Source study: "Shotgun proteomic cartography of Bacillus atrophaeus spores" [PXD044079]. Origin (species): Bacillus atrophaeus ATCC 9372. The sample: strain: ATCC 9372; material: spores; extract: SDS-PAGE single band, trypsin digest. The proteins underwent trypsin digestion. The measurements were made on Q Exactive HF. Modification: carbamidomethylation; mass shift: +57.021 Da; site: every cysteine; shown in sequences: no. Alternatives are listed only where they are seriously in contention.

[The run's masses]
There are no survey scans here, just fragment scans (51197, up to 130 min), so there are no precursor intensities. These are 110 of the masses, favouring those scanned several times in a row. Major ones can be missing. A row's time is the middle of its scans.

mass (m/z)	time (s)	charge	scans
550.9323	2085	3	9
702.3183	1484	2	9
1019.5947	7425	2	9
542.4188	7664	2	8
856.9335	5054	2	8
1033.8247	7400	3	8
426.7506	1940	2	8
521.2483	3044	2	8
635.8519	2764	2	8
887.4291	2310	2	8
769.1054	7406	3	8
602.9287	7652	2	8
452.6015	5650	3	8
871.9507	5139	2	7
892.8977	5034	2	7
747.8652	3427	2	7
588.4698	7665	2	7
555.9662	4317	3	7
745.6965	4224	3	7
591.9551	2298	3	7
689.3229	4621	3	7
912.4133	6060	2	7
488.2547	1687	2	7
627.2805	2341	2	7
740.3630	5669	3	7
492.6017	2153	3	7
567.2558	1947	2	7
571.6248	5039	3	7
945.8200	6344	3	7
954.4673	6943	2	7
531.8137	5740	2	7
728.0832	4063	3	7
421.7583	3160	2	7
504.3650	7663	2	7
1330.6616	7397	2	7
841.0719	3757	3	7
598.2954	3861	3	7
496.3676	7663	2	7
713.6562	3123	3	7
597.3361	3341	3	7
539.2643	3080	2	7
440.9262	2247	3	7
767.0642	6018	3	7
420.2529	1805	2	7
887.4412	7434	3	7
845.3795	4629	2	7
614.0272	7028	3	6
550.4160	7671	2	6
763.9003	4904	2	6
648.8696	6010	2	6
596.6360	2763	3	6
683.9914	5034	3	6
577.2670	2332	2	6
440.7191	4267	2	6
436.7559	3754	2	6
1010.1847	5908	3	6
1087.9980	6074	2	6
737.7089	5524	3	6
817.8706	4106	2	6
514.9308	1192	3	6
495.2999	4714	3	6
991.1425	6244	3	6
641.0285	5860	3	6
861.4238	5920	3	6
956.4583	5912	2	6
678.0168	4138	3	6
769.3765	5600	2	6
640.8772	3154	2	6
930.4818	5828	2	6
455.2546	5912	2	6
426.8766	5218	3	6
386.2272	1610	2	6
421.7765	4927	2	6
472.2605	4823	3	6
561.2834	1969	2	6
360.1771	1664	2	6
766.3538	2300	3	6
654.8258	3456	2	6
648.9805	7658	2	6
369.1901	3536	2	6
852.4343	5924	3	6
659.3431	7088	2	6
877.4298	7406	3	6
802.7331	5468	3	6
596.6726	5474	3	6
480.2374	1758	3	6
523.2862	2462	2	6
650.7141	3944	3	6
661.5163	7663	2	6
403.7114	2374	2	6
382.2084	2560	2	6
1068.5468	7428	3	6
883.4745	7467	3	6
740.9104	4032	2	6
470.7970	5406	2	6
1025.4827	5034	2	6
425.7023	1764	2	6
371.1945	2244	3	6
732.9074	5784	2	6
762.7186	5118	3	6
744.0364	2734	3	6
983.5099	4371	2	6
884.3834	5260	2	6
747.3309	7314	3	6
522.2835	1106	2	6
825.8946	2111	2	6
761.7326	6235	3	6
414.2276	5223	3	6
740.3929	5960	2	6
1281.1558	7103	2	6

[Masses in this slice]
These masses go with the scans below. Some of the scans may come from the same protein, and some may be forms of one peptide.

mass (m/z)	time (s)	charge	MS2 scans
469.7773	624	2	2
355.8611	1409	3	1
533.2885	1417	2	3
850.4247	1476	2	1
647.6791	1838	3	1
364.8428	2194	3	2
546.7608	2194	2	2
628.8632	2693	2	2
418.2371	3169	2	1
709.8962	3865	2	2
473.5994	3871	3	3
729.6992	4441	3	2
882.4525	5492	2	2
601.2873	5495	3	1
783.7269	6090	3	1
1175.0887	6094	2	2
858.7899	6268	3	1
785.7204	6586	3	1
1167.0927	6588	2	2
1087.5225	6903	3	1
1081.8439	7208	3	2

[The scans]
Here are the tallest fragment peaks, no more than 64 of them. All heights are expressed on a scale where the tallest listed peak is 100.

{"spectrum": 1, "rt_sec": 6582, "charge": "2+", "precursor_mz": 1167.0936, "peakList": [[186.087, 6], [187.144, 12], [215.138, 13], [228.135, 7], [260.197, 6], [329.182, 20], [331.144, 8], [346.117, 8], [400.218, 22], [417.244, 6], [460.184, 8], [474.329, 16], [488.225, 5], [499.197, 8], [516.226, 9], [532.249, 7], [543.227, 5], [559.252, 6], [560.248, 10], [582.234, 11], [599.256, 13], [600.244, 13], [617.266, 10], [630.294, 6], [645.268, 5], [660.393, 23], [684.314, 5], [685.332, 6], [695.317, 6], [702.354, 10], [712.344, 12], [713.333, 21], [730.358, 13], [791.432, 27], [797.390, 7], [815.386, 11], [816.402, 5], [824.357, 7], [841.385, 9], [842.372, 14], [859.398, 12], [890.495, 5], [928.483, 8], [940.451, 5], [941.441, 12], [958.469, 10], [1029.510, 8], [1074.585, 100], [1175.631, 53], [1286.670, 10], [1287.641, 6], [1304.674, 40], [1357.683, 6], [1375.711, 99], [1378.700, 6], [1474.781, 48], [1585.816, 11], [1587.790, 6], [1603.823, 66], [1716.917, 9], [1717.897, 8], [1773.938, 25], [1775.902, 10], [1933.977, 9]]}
Candidate sequences:
  TLNACGIEVAETPSVMGETLIK - confident, 99%
Source protein: Succinate--CoA ligase [ADP-forming] subunit alpha (sucD, A0ABM5LWL2)
What each peak is:
| m/z | ion |
|---|---|
| 260.20 | y2 |
| 474.33 | y4 |
| 660.39 | y6 |
| 791.43 | y7 |
| 890.50 | y8 |
| 1074.59 | y10 |
| 1175.63 | y11 |
| 1304.67 | y12 |
| 1375.71 | y13 |
| 1474.78 | y14 |
| 1603.82 | y15 |
| 1716.92 | y16 |
| 1773.94 | y17 |
| 1933.98 | y18 |
| 215.14 | b2 |
| 329.18 | b3 |
| 400.22 | b4 |
| 560.25 | b5 |
| 617.27 | b6 |
| 730.36 | b7 |
| 859.40 | b8 |
| 958.47 | b9 |
| 1029.51 | b10 |
| 1286.67 | y12-H2O |
| 1287.64 | y12-NH3 |
| 1585.82 | y15-H2O |
| 543.23 | b5-NH3 |
| 599.26 | b6-H2O |
| 600.24 | b6-NH3 |
| 712.34 | b7-H2O |
| 713.33 | b7-NH3 |
| 841.39 | b8-H2O |
| 842.37 | b8-NH3 |
| 940.45 | b9-H2O |
| 941.44 | b9-NH3 |
| 187.14 | a2 |
| 186.09 | NA internal |
| 228.14 | LN internal |
| 331.14 | CGI internal |
| 346.12 | NAC internal |
| 460.18 | CGIE internal |

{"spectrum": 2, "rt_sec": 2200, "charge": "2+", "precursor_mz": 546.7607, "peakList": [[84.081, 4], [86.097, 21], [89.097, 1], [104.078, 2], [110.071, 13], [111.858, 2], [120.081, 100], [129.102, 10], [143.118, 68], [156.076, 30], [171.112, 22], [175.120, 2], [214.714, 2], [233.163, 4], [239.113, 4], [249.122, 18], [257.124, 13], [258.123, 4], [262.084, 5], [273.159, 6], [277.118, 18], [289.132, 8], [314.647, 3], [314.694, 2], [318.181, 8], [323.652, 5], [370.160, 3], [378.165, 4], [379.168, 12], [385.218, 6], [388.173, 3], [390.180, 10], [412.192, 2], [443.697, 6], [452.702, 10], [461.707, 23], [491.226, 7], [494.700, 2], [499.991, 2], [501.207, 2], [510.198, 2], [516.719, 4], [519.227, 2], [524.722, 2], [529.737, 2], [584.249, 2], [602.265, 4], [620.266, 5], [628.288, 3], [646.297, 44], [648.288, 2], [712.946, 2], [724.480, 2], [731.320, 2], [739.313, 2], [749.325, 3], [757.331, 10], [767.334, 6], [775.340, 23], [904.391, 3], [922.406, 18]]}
Candidate sequences:
  GLFETCKTH - confident, 99%
Source protein: Succinate--CoA ligase [ADP-forming] subunit alpha (sucD, A0ABM5LWL2)
What each peak is:
| m/z | ion |
|---|---|
| 156.08 | y1 |
| 257.12 | y2 |
| 385.22 | y3 |
| 646.30 | y5 |
| 323.65 | y5²⁺ |
| 775.34 | y6 |
| 388.17 | y6²⁺ |
| 922.41 | y7 |
| 461.71 | y7²⁺ |
| 171.11 | b2 |
| 318.18 | b3 |
| 239.11 | y2-H2O |
| 628.29 | y5-H2O |
| 314.65 | y5-H2O²⁺ |
| 757.33 | y6-H2O |
| 379.17 | y6-H2O²⁺ |
| 904.39 | y7-H2O |
| 452.70 | y7-H2O²⁺ |
| 143.12 | a2 |
| 249.12 | FE-CO internal |
| 262.08 | TC internal |
| 277.12 | FE internal |
| 289.13 | CK internal |
| 378.17 | FET internal |
| 390.18 | TCK internal |
| 491.23 | TCKT internal |
| 84.08 | imm(K-NH3) |
| 86.10 | imm(L/I) |
| 110.07 | imm(H) |
| 120.08 | imm(F) |

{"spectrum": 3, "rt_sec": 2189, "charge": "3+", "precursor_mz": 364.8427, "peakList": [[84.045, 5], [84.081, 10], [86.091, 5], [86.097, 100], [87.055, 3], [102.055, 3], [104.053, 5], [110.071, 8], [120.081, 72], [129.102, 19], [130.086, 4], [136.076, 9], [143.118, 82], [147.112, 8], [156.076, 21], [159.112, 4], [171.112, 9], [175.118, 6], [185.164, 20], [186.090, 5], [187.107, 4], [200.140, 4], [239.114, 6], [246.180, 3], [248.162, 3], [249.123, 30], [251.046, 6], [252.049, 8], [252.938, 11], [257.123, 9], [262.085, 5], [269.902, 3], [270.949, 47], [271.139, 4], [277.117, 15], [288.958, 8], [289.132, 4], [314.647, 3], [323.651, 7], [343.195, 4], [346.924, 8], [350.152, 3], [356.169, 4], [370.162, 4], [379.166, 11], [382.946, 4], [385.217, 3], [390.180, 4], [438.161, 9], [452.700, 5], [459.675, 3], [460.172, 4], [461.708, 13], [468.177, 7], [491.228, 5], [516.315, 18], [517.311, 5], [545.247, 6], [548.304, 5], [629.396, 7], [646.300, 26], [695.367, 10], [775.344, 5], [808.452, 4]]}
The same neutral mass as scan 2, at another charge and at about the same time. Recurring here: scan 2's b2, y1, y2, y3, y5, y5²⁺, y6 and y7²⁺.
Candidate sequences:
  GLFETCKTH - confident, 99%
Source protein: Succinate--CoA ligase [ADP-forming] subunit alpha (sucD, A0ABM5LWL2)
What each peak is:
| m/z | ion |
|---|---|
| 156.08 | y1 |
| 257.12 | y2 |
| 385.22 | y3 |
| 545.25 | y4 |
| 646.30 | y5 |
| 323.65 | y5²⁺ |
| 775.34 | y6 |
| 461.71 | y7²⁺ |
| 171.11 | b2 |
| 239.11 | y2-H2O |
| 314.65 | y5-H2O²⁺ |
| 379.17 | y6-H2O²⁺ |
| 452.70 | y7-H2O²⁺ |
| 143.12 | a2 |
| 249.12 | FE-CO internal |
| 262.09 | TC internal |
| 277.12 | FE internal |
| 289.13 | CK internal |
| 390.18 | TCK internal |
| 491.23 | TCKT internal |
| 84.05 | imm(E-H2O) |
| 84.08 | imm(K-NH3) |
| 86.10 | imm(L/I) |
| 102.06 | imm(E) |
| 110.07 | imm(H) |
| 120.08 | imm(F) |

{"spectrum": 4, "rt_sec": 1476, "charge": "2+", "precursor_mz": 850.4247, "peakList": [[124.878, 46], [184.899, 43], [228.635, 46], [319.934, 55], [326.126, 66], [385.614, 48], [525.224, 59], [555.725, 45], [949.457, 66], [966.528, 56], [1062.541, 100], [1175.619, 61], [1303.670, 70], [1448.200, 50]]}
Candidate sequences:
  MGHAGAIISGGKGTADEK - probable, 90%
Source protein: Succinate--CoA ligase [ADP-forming] subunit alpha (sucD, A0ABM5LWL2)
What each peak is:
| m/z | ion |
|---|---|
| 949.46 | y10 |
| 1062.54 | y11 |
| 1175.62 | y12 |
| 1303.67 | y14 |
| 326.13 | b3 |
| 525.22 | b6 |

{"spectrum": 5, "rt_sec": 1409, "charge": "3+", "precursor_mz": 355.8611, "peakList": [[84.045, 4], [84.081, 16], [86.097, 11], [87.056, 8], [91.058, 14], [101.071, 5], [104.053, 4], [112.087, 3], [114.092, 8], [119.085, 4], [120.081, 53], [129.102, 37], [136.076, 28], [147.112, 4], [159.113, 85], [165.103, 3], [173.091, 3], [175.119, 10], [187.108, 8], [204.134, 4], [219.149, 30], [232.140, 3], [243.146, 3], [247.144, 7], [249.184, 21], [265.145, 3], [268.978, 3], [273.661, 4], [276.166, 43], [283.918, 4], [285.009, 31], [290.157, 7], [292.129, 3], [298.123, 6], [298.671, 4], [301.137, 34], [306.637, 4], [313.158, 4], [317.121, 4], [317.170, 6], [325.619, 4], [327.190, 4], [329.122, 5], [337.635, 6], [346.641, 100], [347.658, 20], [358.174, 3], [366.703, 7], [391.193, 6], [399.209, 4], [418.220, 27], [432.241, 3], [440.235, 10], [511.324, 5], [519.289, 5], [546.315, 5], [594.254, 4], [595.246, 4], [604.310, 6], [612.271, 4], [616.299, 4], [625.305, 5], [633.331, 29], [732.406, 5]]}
Candidate sequences:
  SVFVNKDTR - confident, 99%
Source protein: Succinate--CoA ligase [ADP-forming] subunit alpha (sucD, A0ABM5LWL2)
What each peak is:
| m/z | ion |
|---|---|
| 175.12 | y1 |
| 276.17 | y2 |
| 391.19 | y3 |
| 519.29 | y4 |
| 633.33 | y5 |
| 317.17 | y5²⁺ |
| 732.41 | y6 |
| 366.70 | y6²⁺ |
| 440.24 | y7²⁺ |
| 187.11 | b2 |
| 616.30 | y5-NH3 |
| 159.11 | a2 |
| 358.17 | NKD internal |
| 84.08 | imm(K-NH3) |
| 87.06 | imm(N) |
| 112.09 | imm(R-NH3) |
| 120.08 | imm(F) |

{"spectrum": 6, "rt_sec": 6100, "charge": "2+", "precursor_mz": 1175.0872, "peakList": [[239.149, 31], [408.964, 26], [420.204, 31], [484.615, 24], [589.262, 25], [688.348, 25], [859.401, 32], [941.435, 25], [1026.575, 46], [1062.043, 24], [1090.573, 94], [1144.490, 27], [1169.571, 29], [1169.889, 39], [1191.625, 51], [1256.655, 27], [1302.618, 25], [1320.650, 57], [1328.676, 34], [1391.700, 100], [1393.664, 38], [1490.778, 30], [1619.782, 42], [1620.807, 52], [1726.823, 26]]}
Relative to scan 1, this peptide measures about 15.99 Da heavier. The peaks in common include scan 1's b8. Moved by the same mass: scan 1's y10 to 1090.57, y11 to 1191.63, y12 to 1320.65, y13 to 1391.70, y14 to 1490.78.
Candidate sequences:
  TLNACGIEVAETPSVM[Oxidation]GETLIK - possible, 60%
Source protein: Succinate--CoA ligase [ADP-forming] subunit alpha (sucD, A0ABM5LWL2), if the peptide is right
What each peak is:
| m/z | ion |
|---|---|
| 1090.57 | y10 |
| 1191.63 | y11 |
| 1320.65 | y12 |
| 1391.70 | y13 |
| 1490.78 | y14 |
| 859.40 | b8 |
| 1026.58 | y10-CH4SO |
| 941.44 | b9-NH3 |

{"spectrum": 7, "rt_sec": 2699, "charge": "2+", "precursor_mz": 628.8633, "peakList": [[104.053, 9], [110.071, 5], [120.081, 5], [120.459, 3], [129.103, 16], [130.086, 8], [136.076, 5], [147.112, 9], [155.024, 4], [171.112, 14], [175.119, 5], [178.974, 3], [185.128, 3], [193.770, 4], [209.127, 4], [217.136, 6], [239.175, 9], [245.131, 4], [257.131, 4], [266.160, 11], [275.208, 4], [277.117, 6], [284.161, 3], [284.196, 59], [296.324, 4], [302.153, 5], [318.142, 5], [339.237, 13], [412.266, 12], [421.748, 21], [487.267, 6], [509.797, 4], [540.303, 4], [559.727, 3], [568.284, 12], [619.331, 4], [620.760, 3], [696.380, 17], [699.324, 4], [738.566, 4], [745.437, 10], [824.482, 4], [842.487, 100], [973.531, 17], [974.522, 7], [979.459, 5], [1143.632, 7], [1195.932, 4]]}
Candidate sequences:
  IGIMPGYIHKK - confident, 99%
Source protein: Succinate--CoA ligase [ADP-forming] subunit alpha (sucD, A0ABM5LWL2)
What each peak is:
| m/z | ion |
|---|---|
| 147.11 | y1 |
| 275.21 | y2 |
| 412.27 | y3 |
| 745.44 | y6 |
| 842.49 | y7 |
| 421.75 | y7²⁺ |
| 973.53 | y8 |
| 487.27 | y8²⁺ |
| 1143.63 | y10 |
| 171.11 | b2 |
| 284.20 | b3 |
| 129.10 | y1-H2O |
| 130.09 | y1-NH3 |
| 217.14 | IM-CO internal |
| 245.13 | IM internal |
| 266.16 | HK internal |
| 302.15 | GIM internal |
| 318.14 | PGY internal |
| 568.28 | PGYIH internal |
| 696.38 | PGYIHK internal |
| 104.05 | imm(M) |
| 110.07 | imm(H) |
| 136.08 | imm(Y) |

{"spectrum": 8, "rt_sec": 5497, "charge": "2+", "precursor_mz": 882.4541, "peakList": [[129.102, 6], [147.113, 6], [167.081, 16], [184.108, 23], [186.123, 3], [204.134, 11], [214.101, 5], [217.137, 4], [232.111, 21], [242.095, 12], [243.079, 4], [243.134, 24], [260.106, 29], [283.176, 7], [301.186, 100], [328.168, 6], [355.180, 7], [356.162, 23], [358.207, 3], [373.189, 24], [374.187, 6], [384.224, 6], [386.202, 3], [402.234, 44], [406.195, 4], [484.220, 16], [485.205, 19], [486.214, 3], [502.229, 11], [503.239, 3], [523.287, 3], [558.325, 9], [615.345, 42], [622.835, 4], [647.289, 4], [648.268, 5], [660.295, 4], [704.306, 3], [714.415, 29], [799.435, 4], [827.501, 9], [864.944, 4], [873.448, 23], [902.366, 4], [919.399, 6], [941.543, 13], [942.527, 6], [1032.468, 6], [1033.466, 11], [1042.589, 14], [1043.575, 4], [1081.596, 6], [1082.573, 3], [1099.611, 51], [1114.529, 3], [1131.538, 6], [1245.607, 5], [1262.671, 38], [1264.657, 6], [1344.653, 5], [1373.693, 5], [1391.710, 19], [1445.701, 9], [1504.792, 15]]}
Candidate sequences:
  QMLEYGTNIVGGVTPGK - confident, 99%
Source protein: Succinate--CoA ligase [ADP-forming] subunit alpha (sucD, A0ABM5LWL2)
What each peak is:
| m/z | ion |
|---|---|
| 147.11 | y1 |
| 204.13 | y2 |
| 301.19 | y3 |
| 402.23 | y4 |
| 558.33 | y6 |
| 615.35 | y7 |
| 714.42 | y8 |
| 827.50 | y9 |
| 941.54 | y10 |
| 1042.59 | y11 |
| 1099.61 | y12 |
| 1262.67 | y13 |
| 1391.71 | y14 |
| 1504.79 | y15 |
| 260.11 | b2 |
| 373.19 | b3 |
| 502.23 | b4 |
| 129.10 | y1-H2O |
| 186.12 | y2-H2O |
| 283.18 | y3-H2O |
| 384.22 | y4-H2O |
| 1081.60 | y12-H2O |
| 1082.57 | y12-NH3 |
| 622.84 | y13-H2O²⁺ |
| 1373.69 | y14-H2O |
| 242.10 | b2-H2O |
| 243.08 | b2-NH3 |
| 355.18 | b3-H2O |
| 356.16 | b3-NH3 |
| 484.22 | b4-H2O |
| 485.21 | b4-NH3 |
| 647.29 | b5-H2O |
| 648.27 | b5-NH3 |
| 704.31 | b6-H2O |
| 919.40 | b8-H2O |
| 1032.47 | b9-H2O |
| 1033.47 | b9-NH3 |
| 1131.54 | b10-H2O |
| 1344.65 | b13-H2O |
| 1445.70 | b14-H2O |
| 232.11 | a2 |
| 873.45 | precursor-H2O²⁺ |
| 243.13 | LE internal |
| 386.20 | GTNI internal |
| 406.20 | LEY internal |

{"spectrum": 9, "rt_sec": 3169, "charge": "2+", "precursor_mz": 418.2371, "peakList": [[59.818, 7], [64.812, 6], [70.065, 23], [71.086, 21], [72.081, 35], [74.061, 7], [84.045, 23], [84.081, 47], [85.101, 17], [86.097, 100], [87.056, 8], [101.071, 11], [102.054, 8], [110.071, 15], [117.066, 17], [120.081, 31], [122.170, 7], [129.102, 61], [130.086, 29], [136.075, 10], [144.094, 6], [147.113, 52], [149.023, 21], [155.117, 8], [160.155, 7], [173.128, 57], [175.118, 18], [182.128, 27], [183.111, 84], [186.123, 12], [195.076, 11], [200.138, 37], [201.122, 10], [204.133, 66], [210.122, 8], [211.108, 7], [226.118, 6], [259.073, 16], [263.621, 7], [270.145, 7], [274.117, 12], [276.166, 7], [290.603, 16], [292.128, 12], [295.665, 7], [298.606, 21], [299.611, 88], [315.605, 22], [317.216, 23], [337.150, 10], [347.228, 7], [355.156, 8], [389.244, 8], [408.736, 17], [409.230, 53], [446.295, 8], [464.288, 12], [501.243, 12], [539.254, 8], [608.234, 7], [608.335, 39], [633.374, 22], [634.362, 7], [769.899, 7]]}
Candidate sequences:
  QVGSFLGK - confident, 99%
Source protein: Metal-dependent hydrolase (BATR1942_02730, A0ABM5LUJ9)
What each peak is:
| m/z | ion |
|---|---|
| 147.11 | y1 |
| 204.13 | y2 |
| 317.22 | y3 |
| 464.29 | y4 |
| 276.17 | y5²⁺ |
| 608.34 | y6 |
| 129.10 | y1-H2O |
| 130.09 | y1-NH3 |
| 186.12 | y2-H2O |
| 295.67 | y6-H2O²⁺ |
| 210.12 | b2-H2O |
| 211.11 | b2-NH3 |
| 355.16 | b4-NH3 |
| 501.24 | b5-H2O |
| 101.07 | a1 |
| 200.14 | a2 |
| 409.23 | precursor-H2O²⁺ |
| 274.12 | GSF-H2O internal |
| 292.13 | GSF internal |
| 72.08 | imm(V) |
| 84.05 | imm(Q-NH3) |
| 84.08 | imm(K-NH3) |
| 86.10 | imm(L/I) |
| 120.08 | imm(F) |

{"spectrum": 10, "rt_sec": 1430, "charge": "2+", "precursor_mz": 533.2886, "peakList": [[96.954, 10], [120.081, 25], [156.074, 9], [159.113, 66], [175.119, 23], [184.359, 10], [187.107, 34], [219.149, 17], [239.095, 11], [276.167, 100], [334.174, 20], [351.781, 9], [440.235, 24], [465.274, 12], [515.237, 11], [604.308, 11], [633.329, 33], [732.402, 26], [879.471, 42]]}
Same neutral mass as scan 5, at another charge and at about the same time. Recurring here: scan 5's b2, y1, y2, y5, y6 and y7²⁺.
Candidate sequences:
  SVFVNKDTR - confident, 99%
Source protein: Succinate--CoA ligase [ADP-forming] subunit alpha (sucD, A0ABM5LWL2)
What each peak is:
| m/z | ion |
|---|---|
| 175.12 | y1 |
| 276.17 | y2 |
| 633.33 | y5 |
| 732.40 | y6 |
| 879.47 | y7 |
| 440.24 | y7²⁺ |
| 187.11 | b2 |
| 334.17 | b3 |
| 159.11 | a2 |
| 120.08 | imm(F) |

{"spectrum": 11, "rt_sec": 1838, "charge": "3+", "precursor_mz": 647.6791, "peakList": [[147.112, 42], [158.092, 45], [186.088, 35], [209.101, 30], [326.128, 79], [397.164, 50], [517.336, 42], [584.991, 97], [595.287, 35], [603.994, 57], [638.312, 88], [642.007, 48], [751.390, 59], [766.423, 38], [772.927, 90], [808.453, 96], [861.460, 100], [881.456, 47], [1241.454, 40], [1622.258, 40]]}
Candidate sequences:
  MGHAGAIISGGKGTADEKIK - probable, 90%
Source protein: Succinate--CoA ligase [ADP-forming] subunit alpha (sucD, A0ABM5LWL2)
What each peak is:
| m/z | ion |
|---|---|
| 147.11 | y1 |
| 517.34 | y4 |
| 861.46 | y8 |
| 772.93 | y16²⁺ |
| 808.45 | y17²⁺ |
| 584.99 | y18³⁺ |
| 603.99 | y19³⁺ |
| 326.13 | b3 |
| 397.16 | b4 |
| 638.31 | b7 |
| 751.39 | b8 |
| 642.01 | precursor-NH3³⁺ |
| 209.10 | HA internal |

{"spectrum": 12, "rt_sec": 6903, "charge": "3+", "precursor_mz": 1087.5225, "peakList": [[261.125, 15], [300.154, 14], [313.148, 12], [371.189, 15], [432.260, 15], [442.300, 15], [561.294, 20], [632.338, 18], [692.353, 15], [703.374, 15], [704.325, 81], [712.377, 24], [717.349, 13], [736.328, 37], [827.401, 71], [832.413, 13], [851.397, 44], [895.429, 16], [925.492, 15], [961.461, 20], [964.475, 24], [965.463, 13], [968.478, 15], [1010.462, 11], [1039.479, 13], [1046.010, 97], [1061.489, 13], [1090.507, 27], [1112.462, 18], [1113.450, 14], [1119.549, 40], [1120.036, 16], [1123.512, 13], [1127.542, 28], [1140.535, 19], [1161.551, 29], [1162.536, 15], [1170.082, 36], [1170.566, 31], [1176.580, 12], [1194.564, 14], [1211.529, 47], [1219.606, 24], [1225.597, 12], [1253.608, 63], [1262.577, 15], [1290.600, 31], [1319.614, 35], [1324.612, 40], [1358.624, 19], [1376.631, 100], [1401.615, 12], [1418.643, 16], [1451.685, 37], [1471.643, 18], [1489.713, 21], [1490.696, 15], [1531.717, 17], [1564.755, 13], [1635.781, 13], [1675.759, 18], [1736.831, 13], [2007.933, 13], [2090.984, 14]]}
Candidate sequences:
  AFNEDPETHAVIM[Oxidation]IGEIGGTAEEEAAEWVK at M+1 - probable, 90%
Source protein: Succinate--CoA ligase [ADP-forming] subunit alpha (sucD, A0ABM5LWL2)
What each peak is:
| m/z | ion |
|---|---|
| 432.26 | y3 |
| 632.34 | y5 |
| 703.37 | y6 |
| 832.41 | y7 |
| 961.46 | y8 |
| 1090.51 | y9 |
| 1262.58 | y11 |
| 1319.61 | y12 |
| 1376.63 | y13 |
| 1489.71 | y14 |
| 1675.76 | y16 |
| 1112.46 | b10 |
| 1211.53 | b11 |
| 1324.61 | b12 |
| 1471.64 | b13 |
| 736.33 | b13²⁺ |
| 1358.62 | y13-H2O |
| 300.15 | IGE internal |

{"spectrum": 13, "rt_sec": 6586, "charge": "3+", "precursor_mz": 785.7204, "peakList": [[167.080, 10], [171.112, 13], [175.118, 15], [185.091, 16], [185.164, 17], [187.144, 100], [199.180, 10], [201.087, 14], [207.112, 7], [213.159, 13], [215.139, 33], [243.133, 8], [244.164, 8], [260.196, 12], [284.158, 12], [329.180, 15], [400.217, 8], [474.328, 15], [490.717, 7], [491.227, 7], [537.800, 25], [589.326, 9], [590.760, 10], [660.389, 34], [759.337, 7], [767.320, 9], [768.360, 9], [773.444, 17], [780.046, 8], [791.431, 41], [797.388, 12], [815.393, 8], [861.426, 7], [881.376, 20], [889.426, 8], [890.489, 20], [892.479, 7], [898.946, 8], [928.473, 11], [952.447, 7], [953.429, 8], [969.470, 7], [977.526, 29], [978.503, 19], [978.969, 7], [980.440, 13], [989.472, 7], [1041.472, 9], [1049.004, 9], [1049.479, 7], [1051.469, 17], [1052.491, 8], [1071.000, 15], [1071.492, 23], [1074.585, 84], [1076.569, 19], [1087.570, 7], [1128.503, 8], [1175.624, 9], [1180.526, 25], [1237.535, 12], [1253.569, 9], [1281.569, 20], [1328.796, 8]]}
Against scan 1, the neutral mass is about 21.97 Da heavier. Shared peaks include scan 1's b4, y2, y4, y6, y7, y8, y10 and y11. Shifted by that mass: that scan's b8 to 881.38, b9 to 980.44, b10 to 1051.47.
Candidate sequences:
  TLNACGIEVAETPSVMGETLIK with a sodium ion in place of a proton (+21.982 Da); the site is not settled - probable, 90%
Source protein: Succinate--CoA ligase [ADP-forming] subunit alpha (sucD, A0ABM5LWL2)
What each peak is:
| m/z | ion |
|---|---|
| 260.20 | y2 |
| 187.14 | y3²⁺ |
| 474.33 | y4 |
| 660.39 | y6 |
| 791.43 | y7 |
| 890.49 | y8 |
| 977.53 | y9 |
| 1074.59 | y10 |
| 537.80 | y10²⁺ |
| 1175.62 | y11 |
| 1071.00 | y20²⁺ |
| 215.14 | b2 |
| 329.18 | b3 |
| 400.22 | b4 |
| 881.38 | b8 |
| 980.44 | b9 |
| 1051.47 | b10 |
| 1180.53 | b11 |
| 1281.57 | b12 |
| 861.43 | y16-NH3²⁺ |
| 969.47 | y18-H2O²⁺ |
| 952.45 | a9 |
| 1253.57 | a12 |
| 780.05 | precursor-NH3³⁺ |
| 167.08 | PS-H2O internal |
| 171.11 | GI internal |
| 185.09 | PS internal |
| 201.09 | AE internal |
| 284.16 | PSV internal |
| 1071.49 | y20²⁺+i |

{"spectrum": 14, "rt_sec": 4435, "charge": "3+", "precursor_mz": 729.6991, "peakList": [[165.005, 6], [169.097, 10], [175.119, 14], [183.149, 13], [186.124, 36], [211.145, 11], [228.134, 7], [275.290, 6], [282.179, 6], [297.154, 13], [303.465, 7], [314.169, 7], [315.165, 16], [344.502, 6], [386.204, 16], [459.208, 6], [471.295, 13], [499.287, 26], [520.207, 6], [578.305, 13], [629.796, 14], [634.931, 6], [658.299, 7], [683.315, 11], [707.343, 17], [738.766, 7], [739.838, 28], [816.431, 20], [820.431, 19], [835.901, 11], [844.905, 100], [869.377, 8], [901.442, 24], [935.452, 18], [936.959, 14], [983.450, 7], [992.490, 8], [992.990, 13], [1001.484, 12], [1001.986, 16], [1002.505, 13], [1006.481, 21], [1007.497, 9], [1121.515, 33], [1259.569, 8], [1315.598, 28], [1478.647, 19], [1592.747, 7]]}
Candidate sequences:
  GKEALPIYGHDADIEQFQR - confident, 99%
Source protein: Metal-dependent hydrolase (BATR1942_02730, A0ABM5LUJ9)
What each peak is:
| m/z | ion |
|---|---|
| 175.12 | y1 |
| 578.31 | y4 |
| 707.34 | y5 |
| 820.43 | y6 |
| 935.45 | y7 |
| 1006.48 | y8 |
| 1121.52 | y9 |
| 629.80 | y10²⁺ |
| 1315.60 | y11 |
| 658.30 | y11²⁺ |
| 1478.65 | y12 |
| 739.84 | y12²⁺ |
| 844.91 | y14²⁺ |
| 901.44 | y15²⁺ |
| 936.96 | y16²⁺ |
| 1001.48 | y17²⁺ |
| 186.12 | b2 |
| 315.17 | b3 |
| 386.20 | b4 |
| 499.29 | b5 |
| 835.90 | y14-H2O²⁺ |
| 992.49 | y17-H2O²⁺ |
| 992.99 | y17-NH3²⁺ |
| 169.10 | b2-NH3 |
| 297.15 | b3-H2O |
| 1592.75 | b15-NH3 |
| 183.15 | LP-CO internal |
| 211.15 | LP internal |
| 282.18 | ALP internal |
| 314.17 | EAL internal |
| 683.32 | PIYGHD internal |
| 1001.99 | y17²⁺+i |

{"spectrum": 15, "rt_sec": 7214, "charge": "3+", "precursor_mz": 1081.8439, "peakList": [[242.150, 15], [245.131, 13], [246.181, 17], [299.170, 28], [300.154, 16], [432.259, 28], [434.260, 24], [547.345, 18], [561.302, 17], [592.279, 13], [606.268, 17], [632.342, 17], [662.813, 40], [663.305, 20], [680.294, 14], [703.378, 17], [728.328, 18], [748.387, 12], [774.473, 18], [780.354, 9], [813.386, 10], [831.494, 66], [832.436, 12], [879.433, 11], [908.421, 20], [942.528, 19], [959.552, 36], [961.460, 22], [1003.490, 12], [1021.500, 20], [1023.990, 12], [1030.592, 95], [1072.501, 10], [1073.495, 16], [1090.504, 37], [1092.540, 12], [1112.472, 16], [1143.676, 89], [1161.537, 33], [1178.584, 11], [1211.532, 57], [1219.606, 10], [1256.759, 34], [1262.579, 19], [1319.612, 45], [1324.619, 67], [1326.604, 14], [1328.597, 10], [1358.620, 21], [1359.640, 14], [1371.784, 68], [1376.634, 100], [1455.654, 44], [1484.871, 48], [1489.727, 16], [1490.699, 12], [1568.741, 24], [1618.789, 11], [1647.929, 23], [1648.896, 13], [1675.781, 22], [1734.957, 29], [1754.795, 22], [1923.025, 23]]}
Candidate sequences:
  AFNEDPETHAVIMIGEIGGTAEEEAAEWVK - confident, 99%
Source protein: Succinate--CoA ligase [ADP-forming] subunit alpha (sucD, A0ABM5LWL2)
What each peak is:
| m/z | ion |
|---|---|
| 246.18 | y2 |
| 432.26 | y3 |
| 561.30 | y4 |
| 632.34 | y5 |
| 703.38 | y6 |
| 961.46 | y8 |
| 1090.50 | y9 |
| 1161.54 | y10 |
| 1262.58 | y11 |
| 1319.61 | y12 |
| 1376.63 | y13 |
| 1489.73 | y14 |
| 1675.78 | y16 |
| 1112.47 | b10 |
| 1211.53 | b11 |
| 606.27 | b11²⁺ |
| 1324.62 | b12 |
| 662.81 | b12²⁺ |
| 1455.65 | b13 |
| 728.33 | b13²⁺ |
| 1568.74 | b14 |
| 813.39 | b15²⁺ |
| 1754.80 | b16 |
| 1072.50 | y9-H2O |
| 1358.62 | y13-H2O |
| 245.13 | IM internal |
| 300.15 | IGE internal |

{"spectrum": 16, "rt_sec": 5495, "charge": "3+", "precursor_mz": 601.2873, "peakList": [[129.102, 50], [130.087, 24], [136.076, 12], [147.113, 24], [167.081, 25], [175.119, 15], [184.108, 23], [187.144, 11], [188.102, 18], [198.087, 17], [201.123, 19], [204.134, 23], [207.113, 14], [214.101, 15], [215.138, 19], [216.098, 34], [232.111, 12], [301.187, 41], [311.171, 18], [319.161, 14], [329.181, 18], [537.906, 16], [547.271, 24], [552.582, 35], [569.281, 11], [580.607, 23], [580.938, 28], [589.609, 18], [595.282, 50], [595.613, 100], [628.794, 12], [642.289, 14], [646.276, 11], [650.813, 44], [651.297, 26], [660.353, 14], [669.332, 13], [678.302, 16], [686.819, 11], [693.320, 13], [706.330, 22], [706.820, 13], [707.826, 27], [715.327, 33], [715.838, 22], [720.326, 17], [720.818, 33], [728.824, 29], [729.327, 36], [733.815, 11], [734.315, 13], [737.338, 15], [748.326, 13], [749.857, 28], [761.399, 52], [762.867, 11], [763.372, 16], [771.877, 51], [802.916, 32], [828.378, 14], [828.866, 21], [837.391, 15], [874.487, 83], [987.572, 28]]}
Candidate sequences: no confident match

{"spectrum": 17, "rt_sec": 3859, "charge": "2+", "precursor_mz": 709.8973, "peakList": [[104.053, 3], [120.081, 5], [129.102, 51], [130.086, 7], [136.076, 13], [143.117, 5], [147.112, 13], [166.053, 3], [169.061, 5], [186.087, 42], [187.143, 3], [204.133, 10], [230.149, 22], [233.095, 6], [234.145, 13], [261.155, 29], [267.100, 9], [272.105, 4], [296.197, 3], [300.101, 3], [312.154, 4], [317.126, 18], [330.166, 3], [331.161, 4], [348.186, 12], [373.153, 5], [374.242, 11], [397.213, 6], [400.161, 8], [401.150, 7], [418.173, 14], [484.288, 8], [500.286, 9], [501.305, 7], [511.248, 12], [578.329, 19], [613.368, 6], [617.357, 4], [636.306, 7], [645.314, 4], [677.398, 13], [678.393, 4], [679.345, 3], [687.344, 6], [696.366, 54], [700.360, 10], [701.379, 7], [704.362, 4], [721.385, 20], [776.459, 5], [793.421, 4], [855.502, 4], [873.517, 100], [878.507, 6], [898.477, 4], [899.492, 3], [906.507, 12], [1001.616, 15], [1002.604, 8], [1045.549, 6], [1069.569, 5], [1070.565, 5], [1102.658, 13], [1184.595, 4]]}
Candidate sequences:
  ANMTKPVVGFIGGK - confident, 99%
Source protein: Succinate--CoA ligase [ADP-forming] subunit alpha (sucD, A0ABM5LWL2)
What each peak is:
| m/z | ion |
|---|---|
| 147.11 | y1 |
| 204.13 | y2 |
| 261.16 | y3 |
| 374.24 | y4 |
| 578.33 | y6 |
| 677.40 | y7 |
| 776.46 | y8 |
| 873.52 | y9 |
| 1001.62 | y10 |
| 501.31 | y10²⁺ |
| 1102.66 | y11 |
| 617.36 | y12²⁺ |
| 186.09 | b2 |
| 317.13 | b3 |
| 418.17 | b4 |
| 898.48 | b9 |
| 1045.55 | b10 |
| 129.10 | y1-H2O |
| 130.09 | y1-NH3 |
| 169.06 | b2-NH3 |
| 300.10 | b3-NH3 |
| 400.16 | b4-H2O |
| 401.15 | b4-NH3 |
| 701.38 | precursor-NH3²⁺ |
| 230.15 | TK internal |
| 233.10 | MT internal |
| 296.20 | PVV internal |
| 500.29 | PVVGF internal |
| 613.37 | PVVGFI internal |
| 104.05 | imm(M) |
| 120.08 | imm(F) |
Further peaks fit a co-eluting peptide: RDVLPDPIYNSK/2 at m/z 708.88, with y2 234.15, y3 348.19, b4 484.29, y4 511.25, b6 696.37, y6 721.39, b7 793.42, b8 906.51, b9 1069.57

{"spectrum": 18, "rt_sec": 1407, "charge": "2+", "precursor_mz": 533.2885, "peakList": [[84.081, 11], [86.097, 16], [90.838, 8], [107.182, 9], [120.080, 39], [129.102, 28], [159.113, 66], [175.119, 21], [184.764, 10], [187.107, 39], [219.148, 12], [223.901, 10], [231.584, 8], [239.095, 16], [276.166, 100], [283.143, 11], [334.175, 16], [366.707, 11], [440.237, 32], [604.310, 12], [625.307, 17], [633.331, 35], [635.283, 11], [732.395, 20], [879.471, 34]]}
The same precursor as scan 10 and at about the same time. Shared peaks include scan 10's b2, b3, y1, y2, y5, y6, y7 and y7²⁺.
Candidate sequences:
  SVFVNKDTR - confident, 99%
Source protein: Succinate--CoA ligase [ADP-forming] subunit alpha (sucD, A0ABM5LWL2)
What each peak is:
| m/z | ion |
|---|---|
| 175.12 | y1 |
| 276.17 | y2 |
| 633.33 | y5 |
| 732.40 | y6 |
| 366.71 | y6²⁺ |
| 879.47 | y7 |
| 440.24 | y7²⁺ |
| 187.11 | b2 |
| 334.18 | b3 |
| 159.11 | a2 |
| 84.08 | imm(K-NH3) |
| 120.08 | imm(F) |

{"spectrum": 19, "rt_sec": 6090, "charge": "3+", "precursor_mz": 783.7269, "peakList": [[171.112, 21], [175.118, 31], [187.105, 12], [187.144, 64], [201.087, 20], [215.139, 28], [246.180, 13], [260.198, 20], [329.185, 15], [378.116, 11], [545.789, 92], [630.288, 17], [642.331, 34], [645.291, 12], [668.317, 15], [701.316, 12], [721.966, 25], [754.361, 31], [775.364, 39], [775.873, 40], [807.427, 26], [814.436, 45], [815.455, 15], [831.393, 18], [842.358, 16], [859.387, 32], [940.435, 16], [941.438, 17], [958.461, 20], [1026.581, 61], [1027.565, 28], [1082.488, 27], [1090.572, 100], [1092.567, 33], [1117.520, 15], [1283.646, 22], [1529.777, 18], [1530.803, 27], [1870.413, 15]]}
Relative to scan 1, this peptide measures about 15.99 Da heavier. Shared peaks include scan 1's b2, b3, b8, b9 and y2. Shifted by that mass: scan 1's y7 to 807.43, y10 to 1090.57.
Candidate sequences:
  TLNACGIEVAETPSVM[Oxidation]GETLIK - probable, 90%
Source protein: Succinate--CoA ligase [ADP-forming] subunit alpha (sucD, A0ABM5LWL2)
What each peak is:
| m/z | ion |
|---|---|
| 260.20 | y2 |
| 187.14 | y3²⁺ |
| 807.43 | y7 |
| 1090.57 | y10 |
| 545.79 | y10²⁺ |
| 215.14 | b2 |
| 329.19 | b3 |
| 859.39 | b8 |
| 958.46 | b9 |
| 1026.58 | y10-CH4SO |
| 842.36 | b8-NH3 |
| 941.44 | b9-NH3 |

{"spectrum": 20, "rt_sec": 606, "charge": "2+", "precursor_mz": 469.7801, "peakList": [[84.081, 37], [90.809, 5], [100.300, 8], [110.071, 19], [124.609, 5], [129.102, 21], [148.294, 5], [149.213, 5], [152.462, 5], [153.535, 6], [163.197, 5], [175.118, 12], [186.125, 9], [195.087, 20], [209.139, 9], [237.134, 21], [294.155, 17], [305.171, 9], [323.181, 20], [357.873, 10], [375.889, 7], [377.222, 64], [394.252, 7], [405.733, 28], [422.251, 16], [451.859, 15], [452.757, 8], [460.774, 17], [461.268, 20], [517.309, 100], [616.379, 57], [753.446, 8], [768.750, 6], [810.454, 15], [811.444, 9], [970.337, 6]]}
Candidate sequences:
  KGHVGVVSR - confident, 99%
Source protein: Succinate--CoA ligase [ADP-forming] subunit alpha (sucD, A0ABM5LWL2)
What each peak is:
| m/z | ion |
|---|---|
| 175.12 | y1 |
| 517.31 | y5 |
| 616.38 | y6 |
| 753.45 | y7 |
| 377.22 | y7²⁺ |
| 810.45 | y8 |
| 405.73 | y8²⁺ |
| 186.13 | b2 |
| 323.18 | b3 |
| 422.25 | b4 |
| 305.17 | b3-H2O |
| 460.77 | precursor-H2O²⁺ |
| 461.27 | precursor-NH3²⁺ |
| 195.09 | GH internal |
| 209.14 | HV-CO internal |
| 237.13 | HV internal |
| 294.16 | GHV internal |
| 84.08 | imm(K-NH3) |
| 110.07 | imm(H) |

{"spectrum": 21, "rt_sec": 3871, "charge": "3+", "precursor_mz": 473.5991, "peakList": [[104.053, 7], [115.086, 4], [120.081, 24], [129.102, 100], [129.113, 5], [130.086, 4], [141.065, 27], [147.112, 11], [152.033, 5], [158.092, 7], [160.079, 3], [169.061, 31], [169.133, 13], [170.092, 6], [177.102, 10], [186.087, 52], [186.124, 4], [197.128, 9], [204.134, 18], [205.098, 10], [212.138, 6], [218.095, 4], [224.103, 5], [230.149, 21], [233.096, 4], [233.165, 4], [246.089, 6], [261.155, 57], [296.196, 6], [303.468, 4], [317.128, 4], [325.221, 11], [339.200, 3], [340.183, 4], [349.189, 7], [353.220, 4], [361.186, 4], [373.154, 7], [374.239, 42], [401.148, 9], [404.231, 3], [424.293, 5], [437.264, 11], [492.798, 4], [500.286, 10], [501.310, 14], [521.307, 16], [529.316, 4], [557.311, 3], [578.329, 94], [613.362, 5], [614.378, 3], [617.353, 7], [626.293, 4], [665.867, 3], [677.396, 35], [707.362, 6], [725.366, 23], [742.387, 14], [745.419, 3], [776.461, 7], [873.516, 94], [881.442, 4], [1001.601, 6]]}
Same neutral mass as scan 17, at another charge and at about the same time. The peaks in common include scan 17's y3, y4, y6, y7, y8, y9, y10²⁺ and y12²⁺.
Candidate sequences:
  ANMTKPVVGFIGGK - confident, 99%
Source protein: Succinate--CoA ligase [ADP-forming] subunit alpha (sucD, A0ABM5LWL2)
What each peak is:
| m/z | ion |
|---|---|
| 147.11 | y1 |
| 204.13 | y2 |
| 261.16 | y3 |
| 374.24 | y4 |
| 521.31 | y5 |
| 578.33 | y6 |
| 677.40 | y7 |
| 339.20 | y7²⁺ |
| 776.46 | y8 |
| 873.52 | y9 |
| 437.26 | y9²⁺ |
| 501.31 | y10²⁺ |
| 617.35 | y12²⁺ |
| 186.09 | b2 |
| 317.13 | b3 |
| 742.39 | b7 |
| 129.10 | y1-H2O |
| 130.09 | y1-NH3 |
| 186.12 | y2-H2O |
| 492.80 | y10-NH3²⁺ |
| 665.87 | y13-NH3²⁺ |
| 169.06 | b2-NH3 |
| 401.15 | b4-NH3 |
| 626.29 | b6-NH3 |
| 725.37 | b7-NH3 |
| 158.09 | a2 |
| 169.13 | PV-CO internal |
| 177.10 | GF-CO internal |
| 197.13 | PV internal |
| 205.10 | GF internal |
| 212.14 | TK-H2O internal |
| 218.10 | NM-CO internal |
| 230.15 | TK internal |
| 233.10 | MT internal |
| 246.09 | NM internal |
| 296.20 | PVV internal |
| 325.22 | KPV internal |
| 353.22 | PVVG internal |
| 361.19 | MTK internal |
| 424.29 | KPVV internal |
| 500.29 | PVVGF internal |
| 104.05 | imm(M) |
| 120.08 | imm(F) |

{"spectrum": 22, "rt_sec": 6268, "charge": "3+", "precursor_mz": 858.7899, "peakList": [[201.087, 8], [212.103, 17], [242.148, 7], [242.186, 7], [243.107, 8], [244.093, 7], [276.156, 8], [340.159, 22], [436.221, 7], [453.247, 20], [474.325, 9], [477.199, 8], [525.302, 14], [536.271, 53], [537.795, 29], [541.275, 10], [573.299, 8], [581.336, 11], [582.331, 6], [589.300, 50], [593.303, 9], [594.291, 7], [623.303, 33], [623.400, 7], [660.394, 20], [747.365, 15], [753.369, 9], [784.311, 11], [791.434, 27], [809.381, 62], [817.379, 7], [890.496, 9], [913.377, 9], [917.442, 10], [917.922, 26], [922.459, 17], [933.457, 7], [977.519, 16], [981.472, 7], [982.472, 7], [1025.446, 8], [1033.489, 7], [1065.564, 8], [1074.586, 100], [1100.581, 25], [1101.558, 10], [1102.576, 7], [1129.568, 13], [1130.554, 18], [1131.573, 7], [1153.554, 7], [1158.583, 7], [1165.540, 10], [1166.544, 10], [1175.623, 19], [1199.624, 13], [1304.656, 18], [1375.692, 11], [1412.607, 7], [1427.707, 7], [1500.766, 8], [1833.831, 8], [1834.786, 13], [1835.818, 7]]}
Compared with scan 1, the neutral mass is about 241.18 Da heavier. Shared peaks include that scan's y4, y6, y7, y8, y10, y11, y12 and y13. Shifted by that mass: that scan's b8 to 1100.58 (b10 here), b9 to 1199.62 (b11 here).
Candidate sequences:
  IKTLNACGIEVAETPSVMGETLIK - confident, 99%
Source protein: Succinate--CoA ligase [ADP-forming] subunit alpha (sucD, A0ABM5LWL2)
What each peak is:
| m/z | ion |
|---|---|
| 474.33 | y4 |
| 660.39 | y6 |
| 791.43 | y7 |
| 890.50 | y8 |
| 977.52 | y9 |
| 1074.59 | y10 |
| 537.80 | y10²⁺ |
| 1175.62 | y11 |
| 1304.66 | y12 |
| 1375.69 | y13 |
| 242.19 | b2 |
| 1100.58 | b10 |
| 1199.62 | b11 |
| 1500.77 | b14 |
| 1101.56 | b21²⁺ |
| 1158.58 | y22-NH3²⁺ |

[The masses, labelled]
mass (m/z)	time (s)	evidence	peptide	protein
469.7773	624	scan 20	KGHVGVVSR	sucD
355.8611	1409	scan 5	SVFVNKDTR	sucD
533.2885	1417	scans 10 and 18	SVFVNKDTR	sucD
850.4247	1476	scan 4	MGHAGAIISGGKGTADEK	sucD
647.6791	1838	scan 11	MGHAGAIISGGKGTADEKIK	sucD
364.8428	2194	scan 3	GLFETCKTH	sucD
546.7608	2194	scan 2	GLFETCKTH	sucD
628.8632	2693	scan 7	IGIMPGYIHKK	sucD
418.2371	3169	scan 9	QVGSFLGK	Metal-dependent hydrolase (A0ABM5LUJ9)
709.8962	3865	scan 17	ANMTKPVVGFIGGK	sucD
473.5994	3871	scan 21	ANMTKPVVGFIGGK	sucD
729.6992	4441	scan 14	GKEALPIYGHDADIEQFQR	Metal-dependent hydrolase (A0ABM5LUJ9)
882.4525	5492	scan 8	QMLEYGTNIVGGVTPGK	sucD
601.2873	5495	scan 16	unlabelled	-
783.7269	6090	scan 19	TLNACGIEVAETPSVM[Oxidation]GETLIK	sucD
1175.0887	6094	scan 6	TLNACGIEVAETPSVM[Oxidation]GETLIK (uncertain)	sucD, if the peptide is right
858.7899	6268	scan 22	IKTLNACGIEVAETPSVMGETLIK	sucD
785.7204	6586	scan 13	TLNACGIEVAETPSVMGETLIK and a sodium ion in place of a proton (+21.982 Da), position not fixed by the fragments	sucD
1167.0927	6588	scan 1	TLNACGIEVAETPSVMGETLIK	sucD
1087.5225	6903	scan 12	AFNEDPETHAVIM[Oxidation]IGEIGGTAEEEAAEWVK at M+1	sucD
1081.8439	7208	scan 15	AFNEDPETHAVIMIGEIGGTAEEEAAEWVK	sucD

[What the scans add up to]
- Scans 1, 2, 3, 4, 5, 7, 8, 10, 11, 12, 13, 15, 17, 18, 19, 20, 21 and 22: 11 peptides of Succinate--CoA ligase [ADP-forming] subunit alpha (sucD, A0ABM5LWL2). These scans cover residues 2-10, 27-43, 135-153, 194-237, 245-286 and 292-300 of its 300 residues. Scan 6 may belong here too.
- Scans 9 and 14: 2 peptides of Metal-dependent hydrolase (BATR1942_02730, A0ABM5LUJ9). These scans cover residues 76-102 of its 244 residues.